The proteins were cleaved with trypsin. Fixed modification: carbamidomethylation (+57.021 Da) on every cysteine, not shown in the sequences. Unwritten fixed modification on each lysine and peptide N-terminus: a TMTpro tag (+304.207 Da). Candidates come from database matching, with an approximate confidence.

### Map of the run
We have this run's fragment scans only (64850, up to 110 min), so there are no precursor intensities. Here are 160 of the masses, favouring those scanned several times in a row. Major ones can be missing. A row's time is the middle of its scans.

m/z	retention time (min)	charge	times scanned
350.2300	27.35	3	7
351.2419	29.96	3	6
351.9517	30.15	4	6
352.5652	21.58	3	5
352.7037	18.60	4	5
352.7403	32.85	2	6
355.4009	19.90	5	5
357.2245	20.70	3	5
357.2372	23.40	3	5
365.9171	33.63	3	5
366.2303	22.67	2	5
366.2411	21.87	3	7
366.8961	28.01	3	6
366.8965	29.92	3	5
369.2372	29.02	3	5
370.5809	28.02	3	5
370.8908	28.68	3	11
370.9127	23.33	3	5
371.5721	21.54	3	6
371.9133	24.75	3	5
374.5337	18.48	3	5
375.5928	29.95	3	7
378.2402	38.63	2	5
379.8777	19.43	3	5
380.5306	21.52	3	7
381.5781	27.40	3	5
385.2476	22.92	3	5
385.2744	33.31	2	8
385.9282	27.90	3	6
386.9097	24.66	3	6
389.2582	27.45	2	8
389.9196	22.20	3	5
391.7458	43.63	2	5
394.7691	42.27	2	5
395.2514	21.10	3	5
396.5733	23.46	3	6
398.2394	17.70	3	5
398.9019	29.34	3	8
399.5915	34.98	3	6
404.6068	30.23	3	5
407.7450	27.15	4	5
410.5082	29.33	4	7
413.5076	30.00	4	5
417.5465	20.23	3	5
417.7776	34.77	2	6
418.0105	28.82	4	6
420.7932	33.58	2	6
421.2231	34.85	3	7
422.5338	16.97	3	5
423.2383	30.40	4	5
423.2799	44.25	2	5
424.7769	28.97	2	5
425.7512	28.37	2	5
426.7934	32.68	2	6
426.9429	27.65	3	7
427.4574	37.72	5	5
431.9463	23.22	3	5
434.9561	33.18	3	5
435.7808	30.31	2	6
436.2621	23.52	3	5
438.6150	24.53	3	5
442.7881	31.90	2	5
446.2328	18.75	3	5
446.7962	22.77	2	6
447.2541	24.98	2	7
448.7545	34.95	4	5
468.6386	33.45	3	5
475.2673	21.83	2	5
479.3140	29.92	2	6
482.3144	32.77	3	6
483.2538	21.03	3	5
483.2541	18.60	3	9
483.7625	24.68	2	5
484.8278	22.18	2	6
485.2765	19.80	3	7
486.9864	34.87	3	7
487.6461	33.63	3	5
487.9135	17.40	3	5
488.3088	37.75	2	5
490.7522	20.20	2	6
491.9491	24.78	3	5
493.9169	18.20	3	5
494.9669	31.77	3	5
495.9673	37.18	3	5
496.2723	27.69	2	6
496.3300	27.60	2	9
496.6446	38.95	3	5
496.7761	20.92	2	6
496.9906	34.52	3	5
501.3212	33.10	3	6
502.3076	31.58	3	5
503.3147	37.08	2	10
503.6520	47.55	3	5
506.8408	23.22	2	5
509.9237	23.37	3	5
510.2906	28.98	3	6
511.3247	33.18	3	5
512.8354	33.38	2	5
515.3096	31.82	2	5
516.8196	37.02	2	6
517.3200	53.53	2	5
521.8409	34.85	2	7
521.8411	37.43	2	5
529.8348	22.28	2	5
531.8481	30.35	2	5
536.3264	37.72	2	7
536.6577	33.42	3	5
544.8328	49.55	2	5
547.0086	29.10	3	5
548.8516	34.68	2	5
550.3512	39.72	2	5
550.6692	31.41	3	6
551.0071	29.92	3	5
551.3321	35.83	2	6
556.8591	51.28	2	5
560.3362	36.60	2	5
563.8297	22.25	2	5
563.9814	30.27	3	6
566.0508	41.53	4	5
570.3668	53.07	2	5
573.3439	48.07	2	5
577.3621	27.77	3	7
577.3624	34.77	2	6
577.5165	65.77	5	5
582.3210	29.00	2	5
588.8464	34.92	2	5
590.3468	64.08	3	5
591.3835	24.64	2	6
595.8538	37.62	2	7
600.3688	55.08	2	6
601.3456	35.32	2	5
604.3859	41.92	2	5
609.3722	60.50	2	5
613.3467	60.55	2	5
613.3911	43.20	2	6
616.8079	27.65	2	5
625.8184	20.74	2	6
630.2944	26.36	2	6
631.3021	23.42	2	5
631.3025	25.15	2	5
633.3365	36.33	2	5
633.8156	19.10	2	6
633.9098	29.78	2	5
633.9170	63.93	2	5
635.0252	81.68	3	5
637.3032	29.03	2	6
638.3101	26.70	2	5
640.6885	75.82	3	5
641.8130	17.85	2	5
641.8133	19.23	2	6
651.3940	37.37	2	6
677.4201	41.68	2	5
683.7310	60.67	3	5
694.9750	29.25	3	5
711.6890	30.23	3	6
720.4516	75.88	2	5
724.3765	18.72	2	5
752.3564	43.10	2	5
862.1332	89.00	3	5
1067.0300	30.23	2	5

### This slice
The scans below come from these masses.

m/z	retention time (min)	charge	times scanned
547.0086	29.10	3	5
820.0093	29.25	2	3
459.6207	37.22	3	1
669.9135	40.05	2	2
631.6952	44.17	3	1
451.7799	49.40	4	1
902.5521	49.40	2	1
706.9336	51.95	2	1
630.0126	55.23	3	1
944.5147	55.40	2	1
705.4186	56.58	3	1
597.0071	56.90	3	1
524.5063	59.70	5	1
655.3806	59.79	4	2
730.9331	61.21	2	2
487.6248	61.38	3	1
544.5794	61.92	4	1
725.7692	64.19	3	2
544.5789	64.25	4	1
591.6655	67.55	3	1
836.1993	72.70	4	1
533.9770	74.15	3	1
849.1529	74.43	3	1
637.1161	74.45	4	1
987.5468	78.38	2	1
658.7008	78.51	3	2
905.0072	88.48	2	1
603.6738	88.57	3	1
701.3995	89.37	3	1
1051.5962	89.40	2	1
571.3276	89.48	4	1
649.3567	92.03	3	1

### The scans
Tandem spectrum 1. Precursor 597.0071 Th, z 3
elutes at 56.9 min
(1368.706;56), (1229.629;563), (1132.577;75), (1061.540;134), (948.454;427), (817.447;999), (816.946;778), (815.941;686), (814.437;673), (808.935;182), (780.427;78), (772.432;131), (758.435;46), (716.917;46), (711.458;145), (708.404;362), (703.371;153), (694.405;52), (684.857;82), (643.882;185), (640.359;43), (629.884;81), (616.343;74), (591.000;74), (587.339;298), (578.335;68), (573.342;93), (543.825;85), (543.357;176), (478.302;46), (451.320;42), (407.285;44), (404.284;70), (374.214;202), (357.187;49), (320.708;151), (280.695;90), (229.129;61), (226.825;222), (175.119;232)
Labelled peaks: 175.119 [y1] | 229.129 [y2-NH3] | 280.695 [b2^2] | 320.708 [b3-NH3^2] | 357.187 [y3-NH3] | 374.214 [y3] | 404.284 [b1] | 478.302 [b7^2] | 543.357 [b2-NH3] | 543.825 [b8^2] | 578.335 [b9-H2O^2] | 587.339 [b9^2] | 591.000 [parent-H2O^3] | 616.343 [y5] | 643.882 [b10^2] | 684.857 [y13-NH3^2] | 703.371 [y6] | 708.404 [b11^2] | 772.432 [b12^2] | 948.454 [y9] | 1061.540 [y10] | 1132.577 [y11] | 1229.629 [y12] | 1368.706 [y13-NH3]
Peptide matches:
1. VRPALGGMSLEQAR: very high

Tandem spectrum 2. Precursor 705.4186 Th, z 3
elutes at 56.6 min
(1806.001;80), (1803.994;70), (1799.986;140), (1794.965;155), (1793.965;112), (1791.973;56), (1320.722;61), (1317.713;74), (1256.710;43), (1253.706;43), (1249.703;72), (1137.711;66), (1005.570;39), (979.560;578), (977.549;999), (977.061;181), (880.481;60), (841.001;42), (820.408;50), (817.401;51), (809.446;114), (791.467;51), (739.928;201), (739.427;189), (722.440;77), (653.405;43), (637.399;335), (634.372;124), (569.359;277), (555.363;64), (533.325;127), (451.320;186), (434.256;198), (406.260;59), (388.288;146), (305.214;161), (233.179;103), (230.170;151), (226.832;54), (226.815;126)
Labelled peaks: 305.214 [tag ion] | 406.260 [a1] | 434.256 [b1] | 451.320 [y1] | 533.325 [b2] | 569.359 [b5^2] | 634.372 [b3] | 637.399 [y2] | 653.405 [b7^2] | 739.427 [b9^2] | 739.928 [b9^2 M+1] | 791.467 [y9^2] | 809.446 [y4] | 841.001 [y10^2] | 880.481 [y5] | 1137.711 [b5]
Peptide matches:
1. EVTAKPAGDWK: very high

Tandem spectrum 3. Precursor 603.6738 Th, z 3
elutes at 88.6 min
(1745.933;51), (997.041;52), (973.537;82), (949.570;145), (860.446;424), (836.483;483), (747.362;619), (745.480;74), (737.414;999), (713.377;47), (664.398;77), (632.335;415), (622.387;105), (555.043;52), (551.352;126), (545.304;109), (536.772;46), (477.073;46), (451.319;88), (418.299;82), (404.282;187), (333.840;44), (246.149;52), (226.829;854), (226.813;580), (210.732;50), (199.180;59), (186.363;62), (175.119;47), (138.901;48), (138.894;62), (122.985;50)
Labelled peaks: 175.119 [y1] | 404.282 [b1] | 545.304 [y5] | 551.352 [b2] | 622.387 [b3] | 632.335 [y6] | 737.414 [b4] | 747.362 [y7] | 836.483 [b5] | 860.446 [y8] | 949.570 [b6] | 973.537 [y9]
Peptide matches:
1. VFADVLIDSGALER: very high

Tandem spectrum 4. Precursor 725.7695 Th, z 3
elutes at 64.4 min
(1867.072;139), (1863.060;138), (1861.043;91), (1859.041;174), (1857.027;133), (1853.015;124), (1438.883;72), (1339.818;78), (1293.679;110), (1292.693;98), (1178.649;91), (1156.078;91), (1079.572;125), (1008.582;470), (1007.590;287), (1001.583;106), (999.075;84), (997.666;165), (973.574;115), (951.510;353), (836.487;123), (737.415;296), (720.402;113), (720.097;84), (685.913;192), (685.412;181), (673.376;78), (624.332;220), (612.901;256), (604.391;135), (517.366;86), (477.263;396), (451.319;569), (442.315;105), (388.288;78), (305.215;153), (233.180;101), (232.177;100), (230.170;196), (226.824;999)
Labelled peaks: 305.215 [tag ion] | 442.315 [y2^2] | 451.319 [y1] | 477.263 [b2] | 604.391 [y5-NH3^2] | 612.901 [y5^2] | 624.332 [b3] | 720.097 [parent-NH3^3] | 737.415 [b4] | 836.487 [b5] | 951.510 [b6] | 997.666 [y3] | 1079.572 [b7] | 1178.649 [b8] | 1292.693 [b9] | 1339.818 [y6] | 1438.883 [y7]
Peptide matches:
1. GDFIVN[Deamidated]QVNKK: very high

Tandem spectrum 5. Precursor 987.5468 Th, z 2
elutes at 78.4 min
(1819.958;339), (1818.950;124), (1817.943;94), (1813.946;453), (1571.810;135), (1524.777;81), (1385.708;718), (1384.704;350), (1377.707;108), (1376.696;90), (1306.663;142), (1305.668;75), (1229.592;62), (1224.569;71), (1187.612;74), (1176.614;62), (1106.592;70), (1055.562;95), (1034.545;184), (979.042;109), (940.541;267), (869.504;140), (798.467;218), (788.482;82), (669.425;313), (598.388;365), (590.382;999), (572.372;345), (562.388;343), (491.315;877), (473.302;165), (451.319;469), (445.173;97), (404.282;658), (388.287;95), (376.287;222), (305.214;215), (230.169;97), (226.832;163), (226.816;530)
Labelled peaks: 305.214 [tag ion] | 376.287 [a1] | 404.282 [b1] | 445.173 [PTMD internal] | 451.319 [y1] | 473.302 [b2-H2O] | 491.315 [b2] | 562.388 [a3] | 572.372 [b3-H2O] | 590.382 [b3] | 598.388 [y2] | 669.425 [y3] | 788.482 [b5] | 798.467 [y4] | 869.504 [y5] | 940.541 [y6] | 1034.545 [b7] | 1055.562 [y7] | 1176.614 [b9] | 1305.668 [b10] | 1376.696 [b11] | 1377.707 [b11 M+1] | 1384.704 [y10]
Peptide matches:
1. VSVPTMDAAEAFK: very high

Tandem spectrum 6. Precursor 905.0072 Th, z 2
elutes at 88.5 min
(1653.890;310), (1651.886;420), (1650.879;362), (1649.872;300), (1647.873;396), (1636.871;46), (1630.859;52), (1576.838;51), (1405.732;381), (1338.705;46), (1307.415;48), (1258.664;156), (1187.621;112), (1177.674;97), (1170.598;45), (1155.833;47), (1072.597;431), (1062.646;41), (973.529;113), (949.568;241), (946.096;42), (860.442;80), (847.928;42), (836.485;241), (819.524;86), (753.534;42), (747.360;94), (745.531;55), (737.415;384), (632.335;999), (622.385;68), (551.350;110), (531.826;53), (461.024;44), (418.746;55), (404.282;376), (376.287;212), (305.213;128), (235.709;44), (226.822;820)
The same neutral mass as scan 3, at another charge and at about the same time. Shared peaks include that scan's b3, b4, b5, b6, y6, y7, y8 and y9.
Labelled peaks: 305.213 [tag ion] | 376.287 [a1] | 404.282 [b1] | 551.350 [b2] | 622.385 [b3] | 632.335 [y6] | 737.415 [b4] | 747.360 [y7] | 836.485 [b5] | 860.442 [y8] | 949.568 [b6] | 973.529 [y9] | 1062.646 [b7] | 1072.597 [y10] | 1170.598 [y11-NH3] | 1177.674 [b8] | 1187.621 [y11] | 1258.664 [y12] | 1405.732 [y13]
Peptide matches:
1. VFADVLIDSGALER: very high

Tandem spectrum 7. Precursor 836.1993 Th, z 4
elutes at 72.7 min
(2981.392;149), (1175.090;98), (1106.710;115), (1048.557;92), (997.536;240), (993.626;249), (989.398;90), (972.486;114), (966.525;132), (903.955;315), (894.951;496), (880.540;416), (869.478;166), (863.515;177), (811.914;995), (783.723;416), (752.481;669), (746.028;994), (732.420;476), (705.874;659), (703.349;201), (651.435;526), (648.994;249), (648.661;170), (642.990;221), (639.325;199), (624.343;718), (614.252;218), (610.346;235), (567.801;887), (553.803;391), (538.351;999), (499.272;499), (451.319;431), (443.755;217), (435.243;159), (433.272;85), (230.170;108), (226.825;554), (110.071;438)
Labelled peaks: 110.071 [immonium H] | 433.272 [b1] | 435.243 [b5^2] | 451.319 [y1] | 499.272 [b6^2] | 538.351 [y2] | 567.801 [b7^2] | 614.252 [PSHYE internal] | 624.343 [b8^2] | 648.661 [b14^3] | 648.994 [b14^3 M+1] | 651.435 [y3] | 705.874 [b9^2] | 732.420 [b4] | 746.028 [b16^3] | 752.481 [y4] | 783.723 [b17^3] | 811.914 [b11^2] | 863.515 [y5-NH3] | 869.478 [b5] | 880.540 [y5] | 894.951 [b13-H2O^2] | 903.955 [b13^2] | 966.525 [y14^2] | 972.486 [b14^2] | 993.626 [y6] | 997.536 [b6] | 1106.710 [y7] | 1175.090 [b17^2]
Peptide matches:
1. QALDHQHLYPDPSHYELLQTLSK: very high

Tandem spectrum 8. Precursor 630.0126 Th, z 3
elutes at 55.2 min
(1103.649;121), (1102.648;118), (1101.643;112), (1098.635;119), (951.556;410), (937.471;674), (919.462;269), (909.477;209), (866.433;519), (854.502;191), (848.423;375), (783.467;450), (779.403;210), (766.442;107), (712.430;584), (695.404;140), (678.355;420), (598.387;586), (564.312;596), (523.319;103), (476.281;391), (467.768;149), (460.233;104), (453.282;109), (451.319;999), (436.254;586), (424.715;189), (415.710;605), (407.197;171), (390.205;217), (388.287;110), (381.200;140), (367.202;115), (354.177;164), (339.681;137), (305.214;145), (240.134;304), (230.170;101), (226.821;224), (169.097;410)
Labelled peaks: 169.097 [AP internal] | 240.134 [APA internal] | 305.214 [tag ion] | 354.177 [PAAN internal] | 436.254 [b1] | 451.319 [y1] | 467.768 [y6-NH3^2] | 476.281 [y6^2] | 564.312 [b2] | 598.387 [y2] | 678.355 [b3] | 695.404 [y3-NH3] | 712.430 [y3] | 766.442 [y4-NH3] | 779.403 [b4] | 783.467 [y4] | 848.423 [b5-H2O] | 854.502 [y5] | 866.433 [b5] | 909.477 [a6] | 919.462 [b6-H2O] | 937.471 [b6] | 951.556 [y6]
Peptide matches:
1. MQNTSAPAANFK: very high

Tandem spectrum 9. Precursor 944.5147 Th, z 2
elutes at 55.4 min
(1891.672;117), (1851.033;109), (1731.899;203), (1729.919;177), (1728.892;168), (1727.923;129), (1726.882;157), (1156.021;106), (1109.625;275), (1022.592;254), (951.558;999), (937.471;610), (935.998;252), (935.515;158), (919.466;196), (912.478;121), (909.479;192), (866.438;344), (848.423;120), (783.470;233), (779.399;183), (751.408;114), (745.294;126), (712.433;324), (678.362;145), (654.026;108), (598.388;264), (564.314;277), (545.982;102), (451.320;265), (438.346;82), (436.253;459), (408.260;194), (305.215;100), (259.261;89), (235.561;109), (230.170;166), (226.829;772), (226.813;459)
The same neutral mass as scan 8, at another charge and at about the same time. Recurring here: scan 8's b4, b5, b6, y1, y2, y3, y4 and y6.
Labelled peaks: 305.215 [tag ion] | 408.260 [a1] | 436.253 [b1] | 451.320 [y1] | 564.314 [b2] | 598.388 [y2] | 678.362 [b3] | 712.433 [y3] | 751.408 [a4] | 779.399 [b4] | 783.470 [y4] | 848.423 [b5-H2O] | 866.438 [b5] | 909.479 [a6] | 919.466 [b6-H2O] | 935.515 [parent-H2O^2] | 935.998 [parent-NH3^2] | 937.471 [b6] | 951.558 [y6] | 1022.592 [y7] | 1109.625 [y8]
Peptide matches:
1. MQNTSAPAANFK: very high

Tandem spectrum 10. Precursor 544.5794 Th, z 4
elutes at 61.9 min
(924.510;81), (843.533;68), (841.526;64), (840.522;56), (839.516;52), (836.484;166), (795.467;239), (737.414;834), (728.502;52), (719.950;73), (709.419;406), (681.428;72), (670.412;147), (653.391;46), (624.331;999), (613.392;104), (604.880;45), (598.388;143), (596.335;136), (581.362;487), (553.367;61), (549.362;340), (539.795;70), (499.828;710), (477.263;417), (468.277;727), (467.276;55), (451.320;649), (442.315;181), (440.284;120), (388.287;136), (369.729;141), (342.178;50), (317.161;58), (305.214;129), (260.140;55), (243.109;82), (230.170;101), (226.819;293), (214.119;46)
Same neutral mass as scan 4, in a different charge state, but 2 min earlier. A modification may sit on another residue here, which would move the fragments between the two sites. Recurring here: scan 4's b2, b3, b4, b5, y1 and y2^2.
Labelled peaks: 214.119 [VN internal] | 243.109 [NQ internal] | 305.214 [tag ion] | 342.178 [VNQ internal] | 442.315 [y2^2] | 451.320 [y1] | 477.263 [b2] | 499.828 [y3^2] | 549.362 [y4^2] | 596.335 [a3] | 604.880 [y5-NH3^2] | 613.392 [y5^2] | 624.331 [b3] | 670.412 [y6^2] | 709.419 [a4] | 719.950 [y7^2] | 737.414 [b4] | 836.484 [b5]
Peptide matches:
1. GDFIVNQVN[Deamidated]KK: very high

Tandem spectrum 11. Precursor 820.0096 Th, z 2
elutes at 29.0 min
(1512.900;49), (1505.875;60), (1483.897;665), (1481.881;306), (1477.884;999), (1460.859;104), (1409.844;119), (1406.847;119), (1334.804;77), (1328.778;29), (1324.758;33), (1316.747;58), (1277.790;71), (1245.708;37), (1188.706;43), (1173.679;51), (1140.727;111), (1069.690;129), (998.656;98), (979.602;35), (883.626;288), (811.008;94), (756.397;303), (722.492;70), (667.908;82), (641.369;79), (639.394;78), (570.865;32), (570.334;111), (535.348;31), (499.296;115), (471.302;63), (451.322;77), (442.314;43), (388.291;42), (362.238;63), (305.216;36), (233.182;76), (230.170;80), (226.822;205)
Labelled peaks: 305.216 [tag ion] | 362.238 [b1] | 451.322 [y1] | 471.302 [a2] | 499.296 [b2] | 535.348 [y4^2] | 570.334 [b3] | 570.865 [y5^2] | 639.394 [y6^2] | 641.369 [b4] | 756.397 [b5] | 811.008 [parent-H2O^2] | 883.626 [y2] | 998.656 [y3] | 1069.690 [y4] | 1140.727 [y5] | 1188.706 [b6] | 1277.790 [y6]
Peptide matches:
1. GHAADKK: very high

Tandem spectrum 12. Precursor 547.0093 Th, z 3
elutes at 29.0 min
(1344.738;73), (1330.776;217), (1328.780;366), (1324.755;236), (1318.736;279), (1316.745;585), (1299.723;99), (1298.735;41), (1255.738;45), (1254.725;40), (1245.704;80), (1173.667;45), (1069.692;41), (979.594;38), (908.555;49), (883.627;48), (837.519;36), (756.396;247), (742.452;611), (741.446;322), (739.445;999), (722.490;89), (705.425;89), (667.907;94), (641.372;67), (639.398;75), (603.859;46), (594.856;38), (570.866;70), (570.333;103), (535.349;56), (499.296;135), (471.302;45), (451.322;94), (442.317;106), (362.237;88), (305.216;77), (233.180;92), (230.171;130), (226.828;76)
Same neutral mass as scan 11, at another charge and at about the same time. Recurring here: scan 11's b4, b5, y1, y2, y4, y4^2, y5^2 and y6^2.
Labelled peaks: 305.216 [tag ion] | 362.237 [b1] | 442.317 [y2^2] | 451.322 [y1] | 471.302 [a2] | 499.296 [b2] | 535.349 [y4^2] | 570.333 [b3] | 570.866 [y5^2] | 594.856 [b6^2] | 639.398 [y6^2] | 641.372 [b4] | 756.396 [b5] | 883.627 [y2] | 1069.692 [y4]
Peptide matches:
1. GHAADKK: very high

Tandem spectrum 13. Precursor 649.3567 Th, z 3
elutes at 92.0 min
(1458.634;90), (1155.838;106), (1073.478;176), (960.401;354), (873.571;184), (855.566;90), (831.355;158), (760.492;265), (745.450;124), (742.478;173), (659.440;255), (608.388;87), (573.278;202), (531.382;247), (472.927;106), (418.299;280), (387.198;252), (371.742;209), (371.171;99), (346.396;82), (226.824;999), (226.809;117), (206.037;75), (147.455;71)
Labelled peaks: 387.198 [y3] | 418.299 [b1] | 531.382 [b2] | 573.278 [y4] | 659.440 [b3] | 742.478 [b4-H2O] | 760.492 [b4] | 831.355 [y6] | 855.566 [b5-H2O] | 873.571 [b5] | 960.401 [y7] | 1073.478 [y8]
Peptide matches:
1. LLQTLIEEEWPDR: very high

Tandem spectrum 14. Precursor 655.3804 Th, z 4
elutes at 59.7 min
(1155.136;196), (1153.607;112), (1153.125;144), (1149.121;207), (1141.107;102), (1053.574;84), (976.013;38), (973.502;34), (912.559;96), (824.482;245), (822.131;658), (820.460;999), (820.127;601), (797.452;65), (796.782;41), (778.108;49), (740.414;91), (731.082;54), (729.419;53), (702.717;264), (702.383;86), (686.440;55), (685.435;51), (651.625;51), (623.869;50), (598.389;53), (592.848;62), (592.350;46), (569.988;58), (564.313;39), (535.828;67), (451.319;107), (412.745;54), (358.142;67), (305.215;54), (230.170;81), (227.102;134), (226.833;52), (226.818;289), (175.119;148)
Labelled peaks: 175.119 [y1] | 305.215 [tag ion] | 535.828 [b4^2] | 592.350 [y10^2] | 592.848 [y10^2 M+1] | 685.435 [y6] | 702.383 [b13^3] | 912.559 [y8]
Peptide matches:
1. EKGFHVERDQVGNILIR: high

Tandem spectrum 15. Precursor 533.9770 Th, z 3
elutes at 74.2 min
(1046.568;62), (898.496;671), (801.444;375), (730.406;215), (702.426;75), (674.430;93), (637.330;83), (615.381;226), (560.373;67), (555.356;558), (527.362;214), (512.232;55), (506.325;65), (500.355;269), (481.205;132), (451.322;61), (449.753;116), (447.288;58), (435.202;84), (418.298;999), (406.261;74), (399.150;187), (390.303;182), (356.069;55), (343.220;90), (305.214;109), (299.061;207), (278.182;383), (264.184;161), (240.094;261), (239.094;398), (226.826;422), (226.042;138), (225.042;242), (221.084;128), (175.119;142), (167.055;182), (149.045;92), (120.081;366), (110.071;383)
Labelled peaks: 110.071 [immonium H] | 120.081 [immonium F] | 175.119 [y1] | 278.182 [b2^2] | 305.214 [tag ion] | 390.303 [a1] | 399.150 [PADD internal] | 418.298 [b1] | 449.753 [y8^2] | 500.355 [y4] | 512.232 [PADDI internal] | 527.362 [a2] | 555.356 [b2] | 615.381 [y5] | 674.430 [a3] | 702.426 [b3] | 730.406 [y6] | 801.444 [y7] | 898.496 [y8]
Peptide matches:
1. LHFPADDIVIR: very high

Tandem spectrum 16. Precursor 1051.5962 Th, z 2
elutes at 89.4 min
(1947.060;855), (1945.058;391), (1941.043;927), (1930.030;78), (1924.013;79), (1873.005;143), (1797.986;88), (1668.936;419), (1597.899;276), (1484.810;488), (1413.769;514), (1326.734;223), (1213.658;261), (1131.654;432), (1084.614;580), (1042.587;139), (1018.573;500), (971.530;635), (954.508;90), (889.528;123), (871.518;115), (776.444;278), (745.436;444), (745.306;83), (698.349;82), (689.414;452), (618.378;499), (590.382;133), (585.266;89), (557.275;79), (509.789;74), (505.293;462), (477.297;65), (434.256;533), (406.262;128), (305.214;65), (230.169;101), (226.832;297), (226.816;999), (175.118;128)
Labelled peaks: 175.118 [y1] | 305.214 [tag ion] | 406.262 [a1] | 434.256 [b1] | 477.297 [a2] | 505.293 [b2] | 585.266 [PEGMGL internal] | 590.382 [a3] | 618.378 [b3] | 689.414 [b4] | 745.436 [y7] | 776.444 [b5] | 871.518 [b6-H2O] | 889.528 [b6] | 954.508 [y9-NH3] | 971.530 [y9] | 1018.573 [b7] | 1042.587 [parent-H2O^2] | 1084.614 [y10] | 1131.654 [b8] | 1213.658 [y11] | 1326.734 [y12] | 1413.769 [y13] | 1484.810 [y14] | 1597.899 [y15] | 1668.936 [y16]
Peptide matches:
1. EALASLELPEGMGLIVR: very high

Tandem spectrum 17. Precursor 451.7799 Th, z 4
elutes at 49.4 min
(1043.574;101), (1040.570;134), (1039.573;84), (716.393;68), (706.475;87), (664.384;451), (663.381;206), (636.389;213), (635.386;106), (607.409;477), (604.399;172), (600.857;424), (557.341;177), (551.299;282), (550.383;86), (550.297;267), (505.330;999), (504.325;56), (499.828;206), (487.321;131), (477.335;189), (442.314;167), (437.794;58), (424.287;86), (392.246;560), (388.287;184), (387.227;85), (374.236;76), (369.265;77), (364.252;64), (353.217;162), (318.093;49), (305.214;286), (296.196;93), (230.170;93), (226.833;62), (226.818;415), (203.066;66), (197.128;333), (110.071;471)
Labelled peaks: 305.214 [tag ion] | 318.093 [SDD internal] | 364.252 [a1] | 392.246 [b1] | 442.314 [y2^2] | 477.335 [a2] | 487.321 [b2-H2O] | 499.828 [y3^2] | 505.330 [b2] | 557.341 [y4^2] | 600.857 [y5^2] | 604.399 [b3]
Peptide matches:
1. SLVSDDKK: very high

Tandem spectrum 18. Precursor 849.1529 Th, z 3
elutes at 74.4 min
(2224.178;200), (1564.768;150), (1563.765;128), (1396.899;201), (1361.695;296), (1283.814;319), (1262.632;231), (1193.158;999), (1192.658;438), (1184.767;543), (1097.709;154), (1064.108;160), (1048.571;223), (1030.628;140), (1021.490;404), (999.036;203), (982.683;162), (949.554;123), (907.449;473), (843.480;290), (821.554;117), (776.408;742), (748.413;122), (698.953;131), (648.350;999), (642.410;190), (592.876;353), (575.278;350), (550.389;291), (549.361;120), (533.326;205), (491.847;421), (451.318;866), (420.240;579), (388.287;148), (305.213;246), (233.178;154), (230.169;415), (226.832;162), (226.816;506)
Labelled peaks: 305.213 [tag ion] | 420.240 [b1] | 451.318 [y1] | 491.847 [y3^2] | 533.326 [b2] | 549.361 [y4^2] | 550.389 [y2] | 592.876 [y5^2] | 642.410 [y6^2] | 648.350 [b3] | 698.953 [y7^2] | 748.413 [a4] | 776.408 [b4] | 843.480 [parent-NH3^3] | 907.449 [b5] | 949.554 [y11^2] | 982.683 [y3] | 1021.490 [b6] | 1097.709 [y4] | 1262.632 [b8] | 1283.814 [y6] | 1361.695 [b9] | 1396.899 [y7] | 1563.765 [b11] | 1564.768 [b11 M+1]
Peptide matches:
1. DLDQMNQLVSDKVK: very high

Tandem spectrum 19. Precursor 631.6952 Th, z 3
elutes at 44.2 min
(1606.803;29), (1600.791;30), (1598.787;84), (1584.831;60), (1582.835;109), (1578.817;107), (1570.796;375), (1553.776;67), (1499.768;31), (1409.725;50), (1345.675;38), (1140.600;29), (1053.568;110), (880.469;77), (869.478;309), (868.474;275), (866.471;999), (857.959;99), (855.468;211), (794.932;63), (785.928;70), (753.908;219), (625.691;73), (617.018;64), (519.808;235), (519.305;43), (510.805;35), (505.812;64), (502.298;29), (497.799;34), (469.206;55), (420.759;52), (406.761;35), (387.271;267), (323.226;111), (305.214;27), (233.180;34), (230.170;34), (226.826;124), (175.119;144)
Labelled peaks: 175.119 [y1] | 305.214 [tag ion] | 519.808 [y10^2] | 625.691 [parent-H2O^3] | 855.468 [b6]
Peptide matches:
1. GDLHAGAIGPVRVNGR: very low

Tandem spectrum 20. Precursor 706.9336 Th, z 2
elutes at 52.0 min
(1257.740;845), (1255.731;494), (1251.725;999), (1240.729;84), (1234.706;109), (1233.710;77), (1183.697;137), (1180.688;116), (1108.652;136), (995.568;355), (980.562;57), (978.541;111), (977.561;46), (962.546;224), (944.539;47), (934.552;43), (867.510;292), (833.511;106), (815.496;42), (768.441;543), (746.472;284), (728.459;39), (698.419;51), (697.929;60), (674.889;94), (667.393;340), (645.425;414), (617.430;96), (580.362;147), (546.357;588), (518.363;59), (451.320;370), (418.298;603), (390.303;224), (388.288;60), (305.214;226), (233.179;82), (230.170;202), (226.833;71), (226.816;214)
Labelled peaks: 305.214 [tag ion] | 390.303 [a1] | 418.298 [b1] | 451.320 [y1] | 518.363 [a2] | 546.357 [b2] | 580.362 [y2] | 617.430 [a3] | 645.425 [b3] | 667.393 [y3] | 697.929 [parent-H2O^2] | 698.419 [parent-NH3^2] | 728.459 [b4-H2O] | 746.472 [b4] | 768.441 [y4] | 815.496 [b5-H2O] | 833.511 [b5] | 867.510 [y5] | 934.552 [a6] | 944.539 [b6-H2O] | 962.546 [b6] | 977.561 [y6-H2O] | 978.541 [y6-NH3] | 995.568 [y6]
Peptide matches:
1. LQVTSEK: very high

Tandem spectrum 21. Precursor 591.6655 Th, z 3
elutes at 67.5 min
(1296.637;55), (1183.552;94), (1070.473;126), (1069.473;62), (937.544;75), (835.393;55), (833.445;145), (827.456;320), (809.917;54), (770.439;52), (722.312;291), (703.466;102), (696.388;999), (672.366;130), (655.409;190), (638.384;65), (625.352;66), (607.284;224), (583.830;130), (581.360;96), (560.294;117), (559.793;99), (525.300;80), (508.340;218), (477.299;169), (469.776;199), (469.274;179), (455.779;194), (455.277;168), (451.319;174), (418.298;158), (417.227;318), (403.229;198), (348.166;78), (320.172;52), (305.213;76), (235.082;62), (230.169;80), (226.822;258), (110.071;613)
Labelled peaks: 110.071 [immonium H] | 305.213 [tag ion] | 417.227 [b4^2] | 418.298 [b1] | 451.319 [y1] | 508.340 [y2] | 559.793 [b7^2] | 560.294 [b7^2 M+1] | 581.360 [b2] | 638.384 [y3-NH3] | 655.409 [y3] | 696.388 [b3] | 770.439 [y4] | 827.456 [y5] | 833.445 [b4]
Peptide matches:
1. IYDHIGDFGK: very high

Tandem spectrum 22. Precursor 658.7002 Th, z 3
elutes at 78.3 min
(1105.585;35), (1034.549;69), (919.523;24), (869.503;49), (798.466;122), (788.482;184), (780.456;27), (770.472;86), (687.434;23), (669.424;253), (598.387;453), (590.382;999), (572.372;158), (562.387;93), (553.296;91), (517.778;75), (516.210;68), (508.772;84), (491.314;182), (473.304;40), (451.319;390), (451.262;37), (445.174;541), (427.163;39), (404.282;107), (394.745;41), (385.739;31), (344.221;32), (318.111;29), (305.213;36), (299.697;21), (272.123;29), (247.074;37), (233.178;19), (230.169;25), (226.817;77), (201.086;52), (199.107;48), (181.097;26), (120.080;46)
Same neutral mass as scan 5, at another charge and at about the same time. Shared peaks include scan 5's b3, b5, b7, y1, y2, y3, y4 and y5.
Labelled peaks: 120.080 [immonium F] | 181.097 [PT-H2O internal] | 199.107 [PT internal] | 201.086 [AE internal] | 247.074 [MD internal] | 272.123 [AAE internal] | 299.697 [y2^2] | 305.213 [tag ion] | 318.111 [MDA internal] | 404.282 [b1] | 445.174 [PTMD internal] | 451.319 [y1] | 473.304 [b2-H2O] | 491.314 [b2] | 516.210 [PTMDA internal] | 562.387 [a3] | 572.372 [b3-H2O] | 590.382 [b3] | 598.387 [y2] | 669.424 [y3] | 687.434 [b4] | 770.472 [b5-H2O] | 780.456 [y4-H2O] | 788.482 [b5] | 798.466 [y4] | 869.503 [y5] | 919.523 [b6] | 1034.549 [b7] | 1105.585 [b8]
Peptide matches:
1. VSVPTMDAAEAFK: very high

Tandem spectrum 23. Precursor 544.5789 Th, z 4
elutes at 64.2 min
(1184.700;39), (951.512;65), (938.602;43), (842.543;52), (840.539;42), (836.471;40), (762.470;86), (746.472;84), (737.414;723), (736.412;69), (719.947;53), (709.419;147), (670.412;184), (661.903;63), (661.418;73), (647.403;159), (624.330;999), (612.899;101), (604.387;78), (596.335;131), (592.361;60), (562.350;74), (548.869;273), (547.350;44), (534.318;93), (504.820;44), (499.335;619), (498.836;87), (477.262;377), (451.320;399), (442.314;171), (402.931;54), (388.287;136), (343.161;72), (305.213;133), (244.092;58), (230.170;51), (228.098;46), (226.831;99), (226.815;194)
Same neutral mass as scan 4, at another charge and at about the same time. Recurring here: scan 4's b2, b3, b4, b6, y1, y2^2 and y5^2.
Labelled peaks: 244.092 [N[Deamidated]Q internal] | 305.213 [tag ion] | 343.161 [VN[Deamidated]Q internal] | 442.314 [y2^2] | 451.320 [y1] | 477.262 [b2] | 499.335 [y3^2] | 547.350 [NK internal] | 548.869 [y4^2] | 596.335 [a3] | 604.387 [y5-NH3^2] | 612.899 [y5^2] | 624.330 [b3] | 661.903 [y6-NH3^2] | 670.412 [y6^2] | 709.419 [a4] | 719.947 [y7^2] | 737.414 [b4] | 951.512 [b6]
Peptide matches:
1. GDFIVN[Deamidated]QVNKK: very high

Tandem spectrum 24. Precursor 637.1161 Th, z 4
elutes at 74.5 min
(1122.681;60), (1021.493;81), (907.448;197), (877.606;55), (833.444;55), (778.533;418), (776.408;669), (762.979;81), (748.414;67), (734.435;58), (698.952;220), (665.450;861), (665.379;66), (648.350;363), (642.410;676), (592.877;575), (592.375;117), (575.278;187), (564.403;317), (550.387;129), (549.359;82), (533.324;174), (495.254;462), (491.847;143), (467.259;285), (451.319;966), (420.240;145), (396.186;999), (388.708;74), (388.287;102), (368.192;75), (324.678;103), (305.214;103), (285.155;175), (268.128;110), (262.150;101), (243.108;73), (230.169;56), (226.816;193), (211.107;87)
Same neutral mass as scan 18, at another charge and at about the same time. Shared peaks include that scan's b6, y1, y2, y3^2, y4^2, y5^2, y6^2 and y7^2.
Labelled peaks: 243.108 [NQ internal] | 305.214 [tag ion] | 420.240 [b1] | 451.319 [y1] | 491.847 [y3^2] | 533.324 [b2] | 549.359 [y4^2] | 550.387 [y2] | 592.877 [y5^2] | 642.410 [y6^2] | 648.350 [b3] | 698.952 [y7^2] | 734.435 [VSDK internal] | 748.414 [a4] | 762.979 [y8^2] | 776.408 [b4] | 907.448 [b5] | 1021.493 [b6]
Peptide matches:
1. DLDQMNQLVSDKVK: very high

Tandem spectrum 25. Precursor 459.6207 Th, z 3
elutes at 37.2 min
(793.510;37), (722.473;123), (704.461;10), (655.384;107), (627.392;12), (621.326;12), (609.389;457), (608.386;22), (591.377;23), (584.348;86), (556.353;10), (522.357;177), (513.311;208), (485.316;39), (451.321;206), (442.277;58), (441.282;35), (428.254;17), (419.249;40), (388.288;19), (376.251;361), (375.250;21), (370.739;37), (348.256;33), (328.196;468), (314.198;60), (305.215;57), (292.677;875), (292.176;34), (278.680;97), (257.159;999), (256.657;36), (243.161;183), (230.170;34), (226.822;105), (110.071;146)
Labelled peaks: 110.071 [immonium H] | 257.159 [b2^2] | 292.677 [b3^2] | 305.215 [tag ion] | 328.196 [b4^2] | 348.256 [a1] | 376.251 [b1] | 419.249 [b6-H2O^2] | 428.254 [b6^2] | 451.321 [y1] | 485.316 [a2] | 513.311 [b2] | 522.357 [y2] | 556.353 [a3] | 584.348 [b3] | 591.377 [y3-H2O] | 609.389 [y3] | 627.392 [a4] | 655.384 [b4] | 704.461 [y4-H2O] | 722.473 [y4] | 793.510 [y5]
Peptide matches:
1. AHAAISAK: very high

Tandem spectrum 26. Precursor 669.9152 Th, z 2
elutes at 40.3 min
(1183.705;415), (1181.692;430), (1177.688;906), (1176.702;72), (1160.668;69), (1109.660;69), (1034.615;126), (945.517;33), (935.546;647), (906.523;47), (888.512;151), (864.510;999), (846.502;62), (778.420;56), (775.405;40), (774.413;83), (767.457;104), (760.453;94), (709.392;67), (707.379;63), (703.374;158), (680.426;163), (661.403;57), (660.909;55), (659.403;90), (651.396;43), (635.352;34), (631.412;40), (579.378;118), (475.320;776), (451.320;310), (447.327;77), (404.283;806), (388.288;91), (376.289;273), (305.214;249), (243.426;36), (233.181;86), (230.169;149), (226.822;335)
Labelled peaks: 305.214 [tag ion] | 376.289 [a1] | 404.283 [b1] | 447.327 [a2] | 451.320 [y1] | 475.320 [b2] | 579.378 [y2] | 631.412 [a4] | 659.403 [b4] | 660.909 [parent-H2O^2] | 661.403 [parent-NH3^2] | 680.426 [y3] | 760.453 [b5] | 767.457 [y4] | 846.502 [y5-H2O] | 864.510 [y5] | 888.512 [b6] | 935.546 [y6]
Peptide matches:
1. VAPSTQK: very high

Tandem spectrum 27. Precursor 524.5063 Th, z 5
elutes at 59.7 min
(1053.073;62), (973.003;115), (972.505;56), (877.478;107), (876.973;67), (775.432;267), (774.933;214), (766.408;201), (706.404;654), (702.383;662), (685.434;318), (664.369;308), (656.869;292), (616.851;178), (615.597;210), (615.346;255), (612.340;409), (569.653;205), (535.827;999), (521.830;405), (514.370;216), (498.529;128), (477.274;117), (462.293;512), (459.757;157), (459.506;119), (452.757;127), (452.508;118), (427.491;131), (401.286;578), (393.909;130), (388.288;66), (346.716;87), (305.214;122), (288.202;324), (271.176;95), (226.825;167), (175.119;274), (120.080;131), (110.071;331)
The same neutral mass as scan 14, at another charge and at about the same time. Recurring here: that scan's b4^2, b13^3, y1 and y6.
Labelled peaks: 110.071 [immonium H] | 120.080 [immonium F] | 175.119 [y1] | 271.176 [y2-NH3] | 288.202 [y2] | 305.214 [tag ion] | 401.286 [y3] | 462.293 [b3^2] | 514.370 [y4] | 535.827 [b4^2] | 569.653 [b9^3] | 612.340 [b10^3] | 656.869 [y11^2] | 664.369 [b12^3] | 685.434 [y6] | 702.383 [b13^3] | 706.404 [y12^2] | 774.933 [y13^2] | 775.432 [y13^2 M+1] | 876.973 [y15^2] | 877.478 [y15^2 M+1] | 1053.073 [b13^2]
Peptide matches:
1. EKGFHVERDQVGNILIR: very high

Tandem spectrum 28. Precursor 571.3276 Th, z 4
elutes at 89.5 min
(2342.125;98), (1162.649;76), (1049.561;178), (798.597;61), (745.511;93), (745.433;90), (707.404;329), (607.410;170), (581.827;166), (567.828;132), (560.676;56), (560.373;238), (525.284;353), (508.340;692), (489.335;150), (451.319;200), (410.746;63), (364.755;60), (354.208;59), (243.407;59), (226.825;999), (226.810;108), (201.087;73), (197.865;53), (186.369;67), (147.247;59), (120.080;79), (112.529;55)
Labelled peaks: 201.087 [AE internal] | 451.319 [y1] | 489.335 [b2] | 508.340 [y2] | 560.373 [b3] | 607.410 [y3] | 707.404 [b4] | 1049.561 [b7] | 1162.649 [b8]
Peptide matches:
1. AIAM[Oxidation]INDIIAEAEVGK: very high

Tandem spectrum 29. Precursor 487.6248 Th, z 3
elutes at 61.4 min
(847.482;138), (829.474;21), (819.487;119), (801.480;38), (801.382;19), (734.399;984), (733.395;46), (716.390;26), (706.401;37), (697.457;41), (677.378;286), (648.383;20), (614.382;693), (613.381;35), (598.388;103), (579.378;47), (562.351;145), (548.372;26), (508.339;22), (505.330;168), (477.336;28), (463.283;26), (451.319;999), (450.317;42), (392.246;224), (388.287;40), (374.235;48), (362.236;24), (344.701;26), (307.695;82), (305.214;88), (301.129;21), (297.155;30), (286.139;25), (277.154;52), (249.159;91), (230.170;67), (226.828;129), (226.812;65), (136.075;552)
Labelled peaks: 136.075 [immonium Y] | 249.159 [LY-CO internal] | 277.154 [LY internal] | 286.139 [LGD internal] | 305.214 [tag ion] | 307.695 [y2^2] | 392.246 [b1] | 451.319 [y1] | 477.336 [a2] | 505.330 [b2] | 562.351 [b3] | 614.382 [y2] | 677.378 [b4] | 706.401 [a5] | 716.390 [b5-H2O] | 734.399 [b5] | 819.487 [a6] | 829.474 [b6-H2O] | 847.482 [b6]
Peptide matches:
1. SLGDGLYK: very high

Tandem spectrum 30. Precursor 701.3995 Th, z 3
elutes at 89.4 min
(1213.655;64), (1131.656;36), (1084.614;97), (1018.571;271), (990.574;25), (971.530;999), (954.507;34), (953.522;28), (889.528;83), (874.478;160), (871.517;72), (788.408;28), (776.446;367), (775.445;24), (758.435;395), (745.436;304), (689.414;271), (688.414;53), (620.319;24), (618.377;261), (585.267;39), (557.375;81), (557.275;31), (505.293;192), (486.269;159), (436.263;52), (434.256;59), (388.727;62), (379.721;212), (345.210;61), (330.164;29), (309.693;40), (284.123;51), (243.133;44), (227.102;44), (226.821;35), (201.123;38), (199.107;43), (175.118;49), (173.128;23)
Same neutral mass as scan 16, in a different charge state and at about the same time. Shared peaks include scan 16's b6, b7, b8, y1, y7, y9, y10 and y11.
Labelled peaks: 173.128 [SL-CO internal] | 175.118 [y1] | 199.107 [PE-CO internal] | 201.123 [SL internal] | 227.102 [PE internal] | 243.133 [LE internal] | 284.123 [PEG internal] | 330.164 [SLE internal] | 434.256 [b1] | 486.269 [y9^2] | 505.293 [b2] | 557.375 [y5] | 585.267 [PEGMGL internal] | 618.377 [b3] | 688.414 [y6] | 689.414 [b4] | 745.436 [y7] | 758.435 [b5-H2O] | 776.446 [b5] | 871.517 [b6-H2O] | 874.478 [y8] | 889.528 [b6] | 953.522 [y9-H2O] | 954.507 [y9-NH3] | 971.530 [y9] | 990.574 [a7] | 1018.571 [b7] | 1084.614 [y10] | 1131.656 [b8] | 1213.655 [y11]
Peptide matches:
1. EALASLELPEGMGLIVR: very high

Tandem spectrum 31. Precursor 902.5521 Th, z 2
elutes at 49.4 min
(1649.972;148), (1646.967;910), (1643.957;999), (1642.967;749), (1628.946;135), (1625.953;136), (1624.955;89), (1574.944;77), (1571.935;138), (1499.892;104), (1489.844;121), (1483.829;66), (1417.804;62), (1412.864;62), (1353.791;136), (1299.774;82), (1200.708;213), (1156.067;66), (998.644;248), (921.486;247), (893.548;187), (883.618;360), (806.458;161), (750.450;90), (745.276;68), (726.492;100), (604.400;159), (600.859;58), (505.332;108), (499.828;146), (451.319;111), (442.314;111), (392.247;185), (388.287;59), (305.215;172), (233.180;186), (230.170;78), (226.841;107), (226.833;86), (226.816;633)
Same neutral mass as scan 17, at another charge and at about the same time. Shared peaks include that scan's b1, b2, b3 and y5^2.
Labelled peaks: 305.215 [tag ion] | 392.247 [b1] | 451.319 [y1] | 505.332 [b2] | 600.859 [y5^2] | 604.400 [b3] | 806.458 [b5] | 883.618 [y2] | 893.548 [parent-H2O^2] | 921.486 [b6] | 998.644 [y3] | 1200.708 [y5] | 1299.774 [y6] | 1353.791 [b7] | 1412.864 [y7]
Peptide matches:
1. SLVSDDKK: very high

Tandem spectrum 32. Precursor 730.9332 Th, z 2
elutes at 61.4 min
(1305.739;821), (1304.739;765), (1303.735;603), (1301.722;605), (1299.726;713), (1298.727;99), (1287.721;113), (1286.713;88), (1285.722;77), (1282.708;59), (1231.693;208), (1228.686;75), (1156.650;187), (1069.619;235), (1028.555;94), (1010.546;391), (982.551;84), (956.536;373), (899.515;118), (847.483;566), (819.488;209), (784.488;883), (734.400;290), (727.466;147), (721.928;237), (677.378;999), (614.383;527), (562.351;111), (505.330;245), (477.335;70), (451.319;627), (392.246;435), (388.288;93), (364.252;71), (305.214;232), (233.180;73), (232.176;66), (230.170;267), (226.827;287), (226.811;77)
Same neutral mass as scan 29, at another charge and at about the same time. The peaks in common include that scan's b1, b2, b3, b4, b5, b6, y1 and y2.
Labelled peaks: 305.214 [tag ion] | 364.252 [a1] | 392.246 [b1] | 451.319 [y1] | 477.335 [a2] | 505.330 [b2] | 562.351 [b3] | 614.383 [y2] | 677.378 [b4] | 721.928 [parent-H2O^2] | 727.466 [y3] | 734.400 [b5] | 784.488 [y4] | 819.488 [a6] | 847.483 [b6] | 899.515 [y5] | 956.536 [y6] | 982.551 [a7] | 1010.546 [b7] | 1069.619 [y7]
Peptide matches:
1. SLGDGLYK: very high

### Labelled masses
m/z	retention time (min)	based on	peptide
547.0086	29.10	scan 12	GHAADKK
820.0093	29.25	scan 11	GHAADKK
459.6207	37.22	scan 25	AHAAISAK
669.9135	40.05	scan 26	VAPSTQK
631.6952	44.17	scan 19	GDLHAGAIGPVRVNGR (only a guess)
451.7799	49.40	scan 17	SLVSDDKK
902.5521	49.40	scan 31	SLVSDDKK
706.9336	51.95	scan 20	LQVTSEK
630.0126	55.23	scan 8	MQNTSAPAANFK
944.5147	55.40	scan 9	MQNTSAPAANFK
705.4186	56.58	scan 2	EVTAKPAGDWK
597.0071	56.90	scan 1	VRPALGGMSLEQAR
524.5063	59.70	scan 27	EKGFHVERDQVGNILIR
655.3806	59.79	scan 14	EKGFHVERDQVGNILIR
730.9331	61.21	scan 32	SLGDGLYK
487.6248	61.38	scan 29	SLGDGLYK
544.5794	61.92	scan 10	GDFIVNQVN[Deamidated]KK
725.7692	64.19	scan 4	GDFIVN[Deamidated]QVNKK
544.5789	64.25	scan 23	GDFIVN[Deamidated]QVNKK
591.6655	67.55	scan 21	IYDHIGDFGK
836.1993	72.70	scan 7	QALDHQHLYPDPSHYELLQTLSK
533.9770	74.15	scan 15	LHFPADDIVIR
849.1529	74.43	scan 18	DLDQMNQLVSDKVK
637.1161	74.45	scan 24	DLDQMNQLVSDKVK
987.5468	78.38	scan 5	VSVPTMDAAEAFK
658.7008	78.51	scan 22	VSVPTMDAAEAFK
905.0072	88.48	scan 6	VFADVLIDSGALER
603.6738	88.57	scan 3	VFADVLIDSGALER
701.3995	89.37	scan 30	EALASLELPEGMGLIVR
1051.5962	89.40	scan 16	EALASLELPEGMGLIVR
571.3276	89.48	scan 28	AIAM[Oxidation]INDIIAEAEVGK
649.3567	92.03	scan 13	LLQTLIEEEWPDR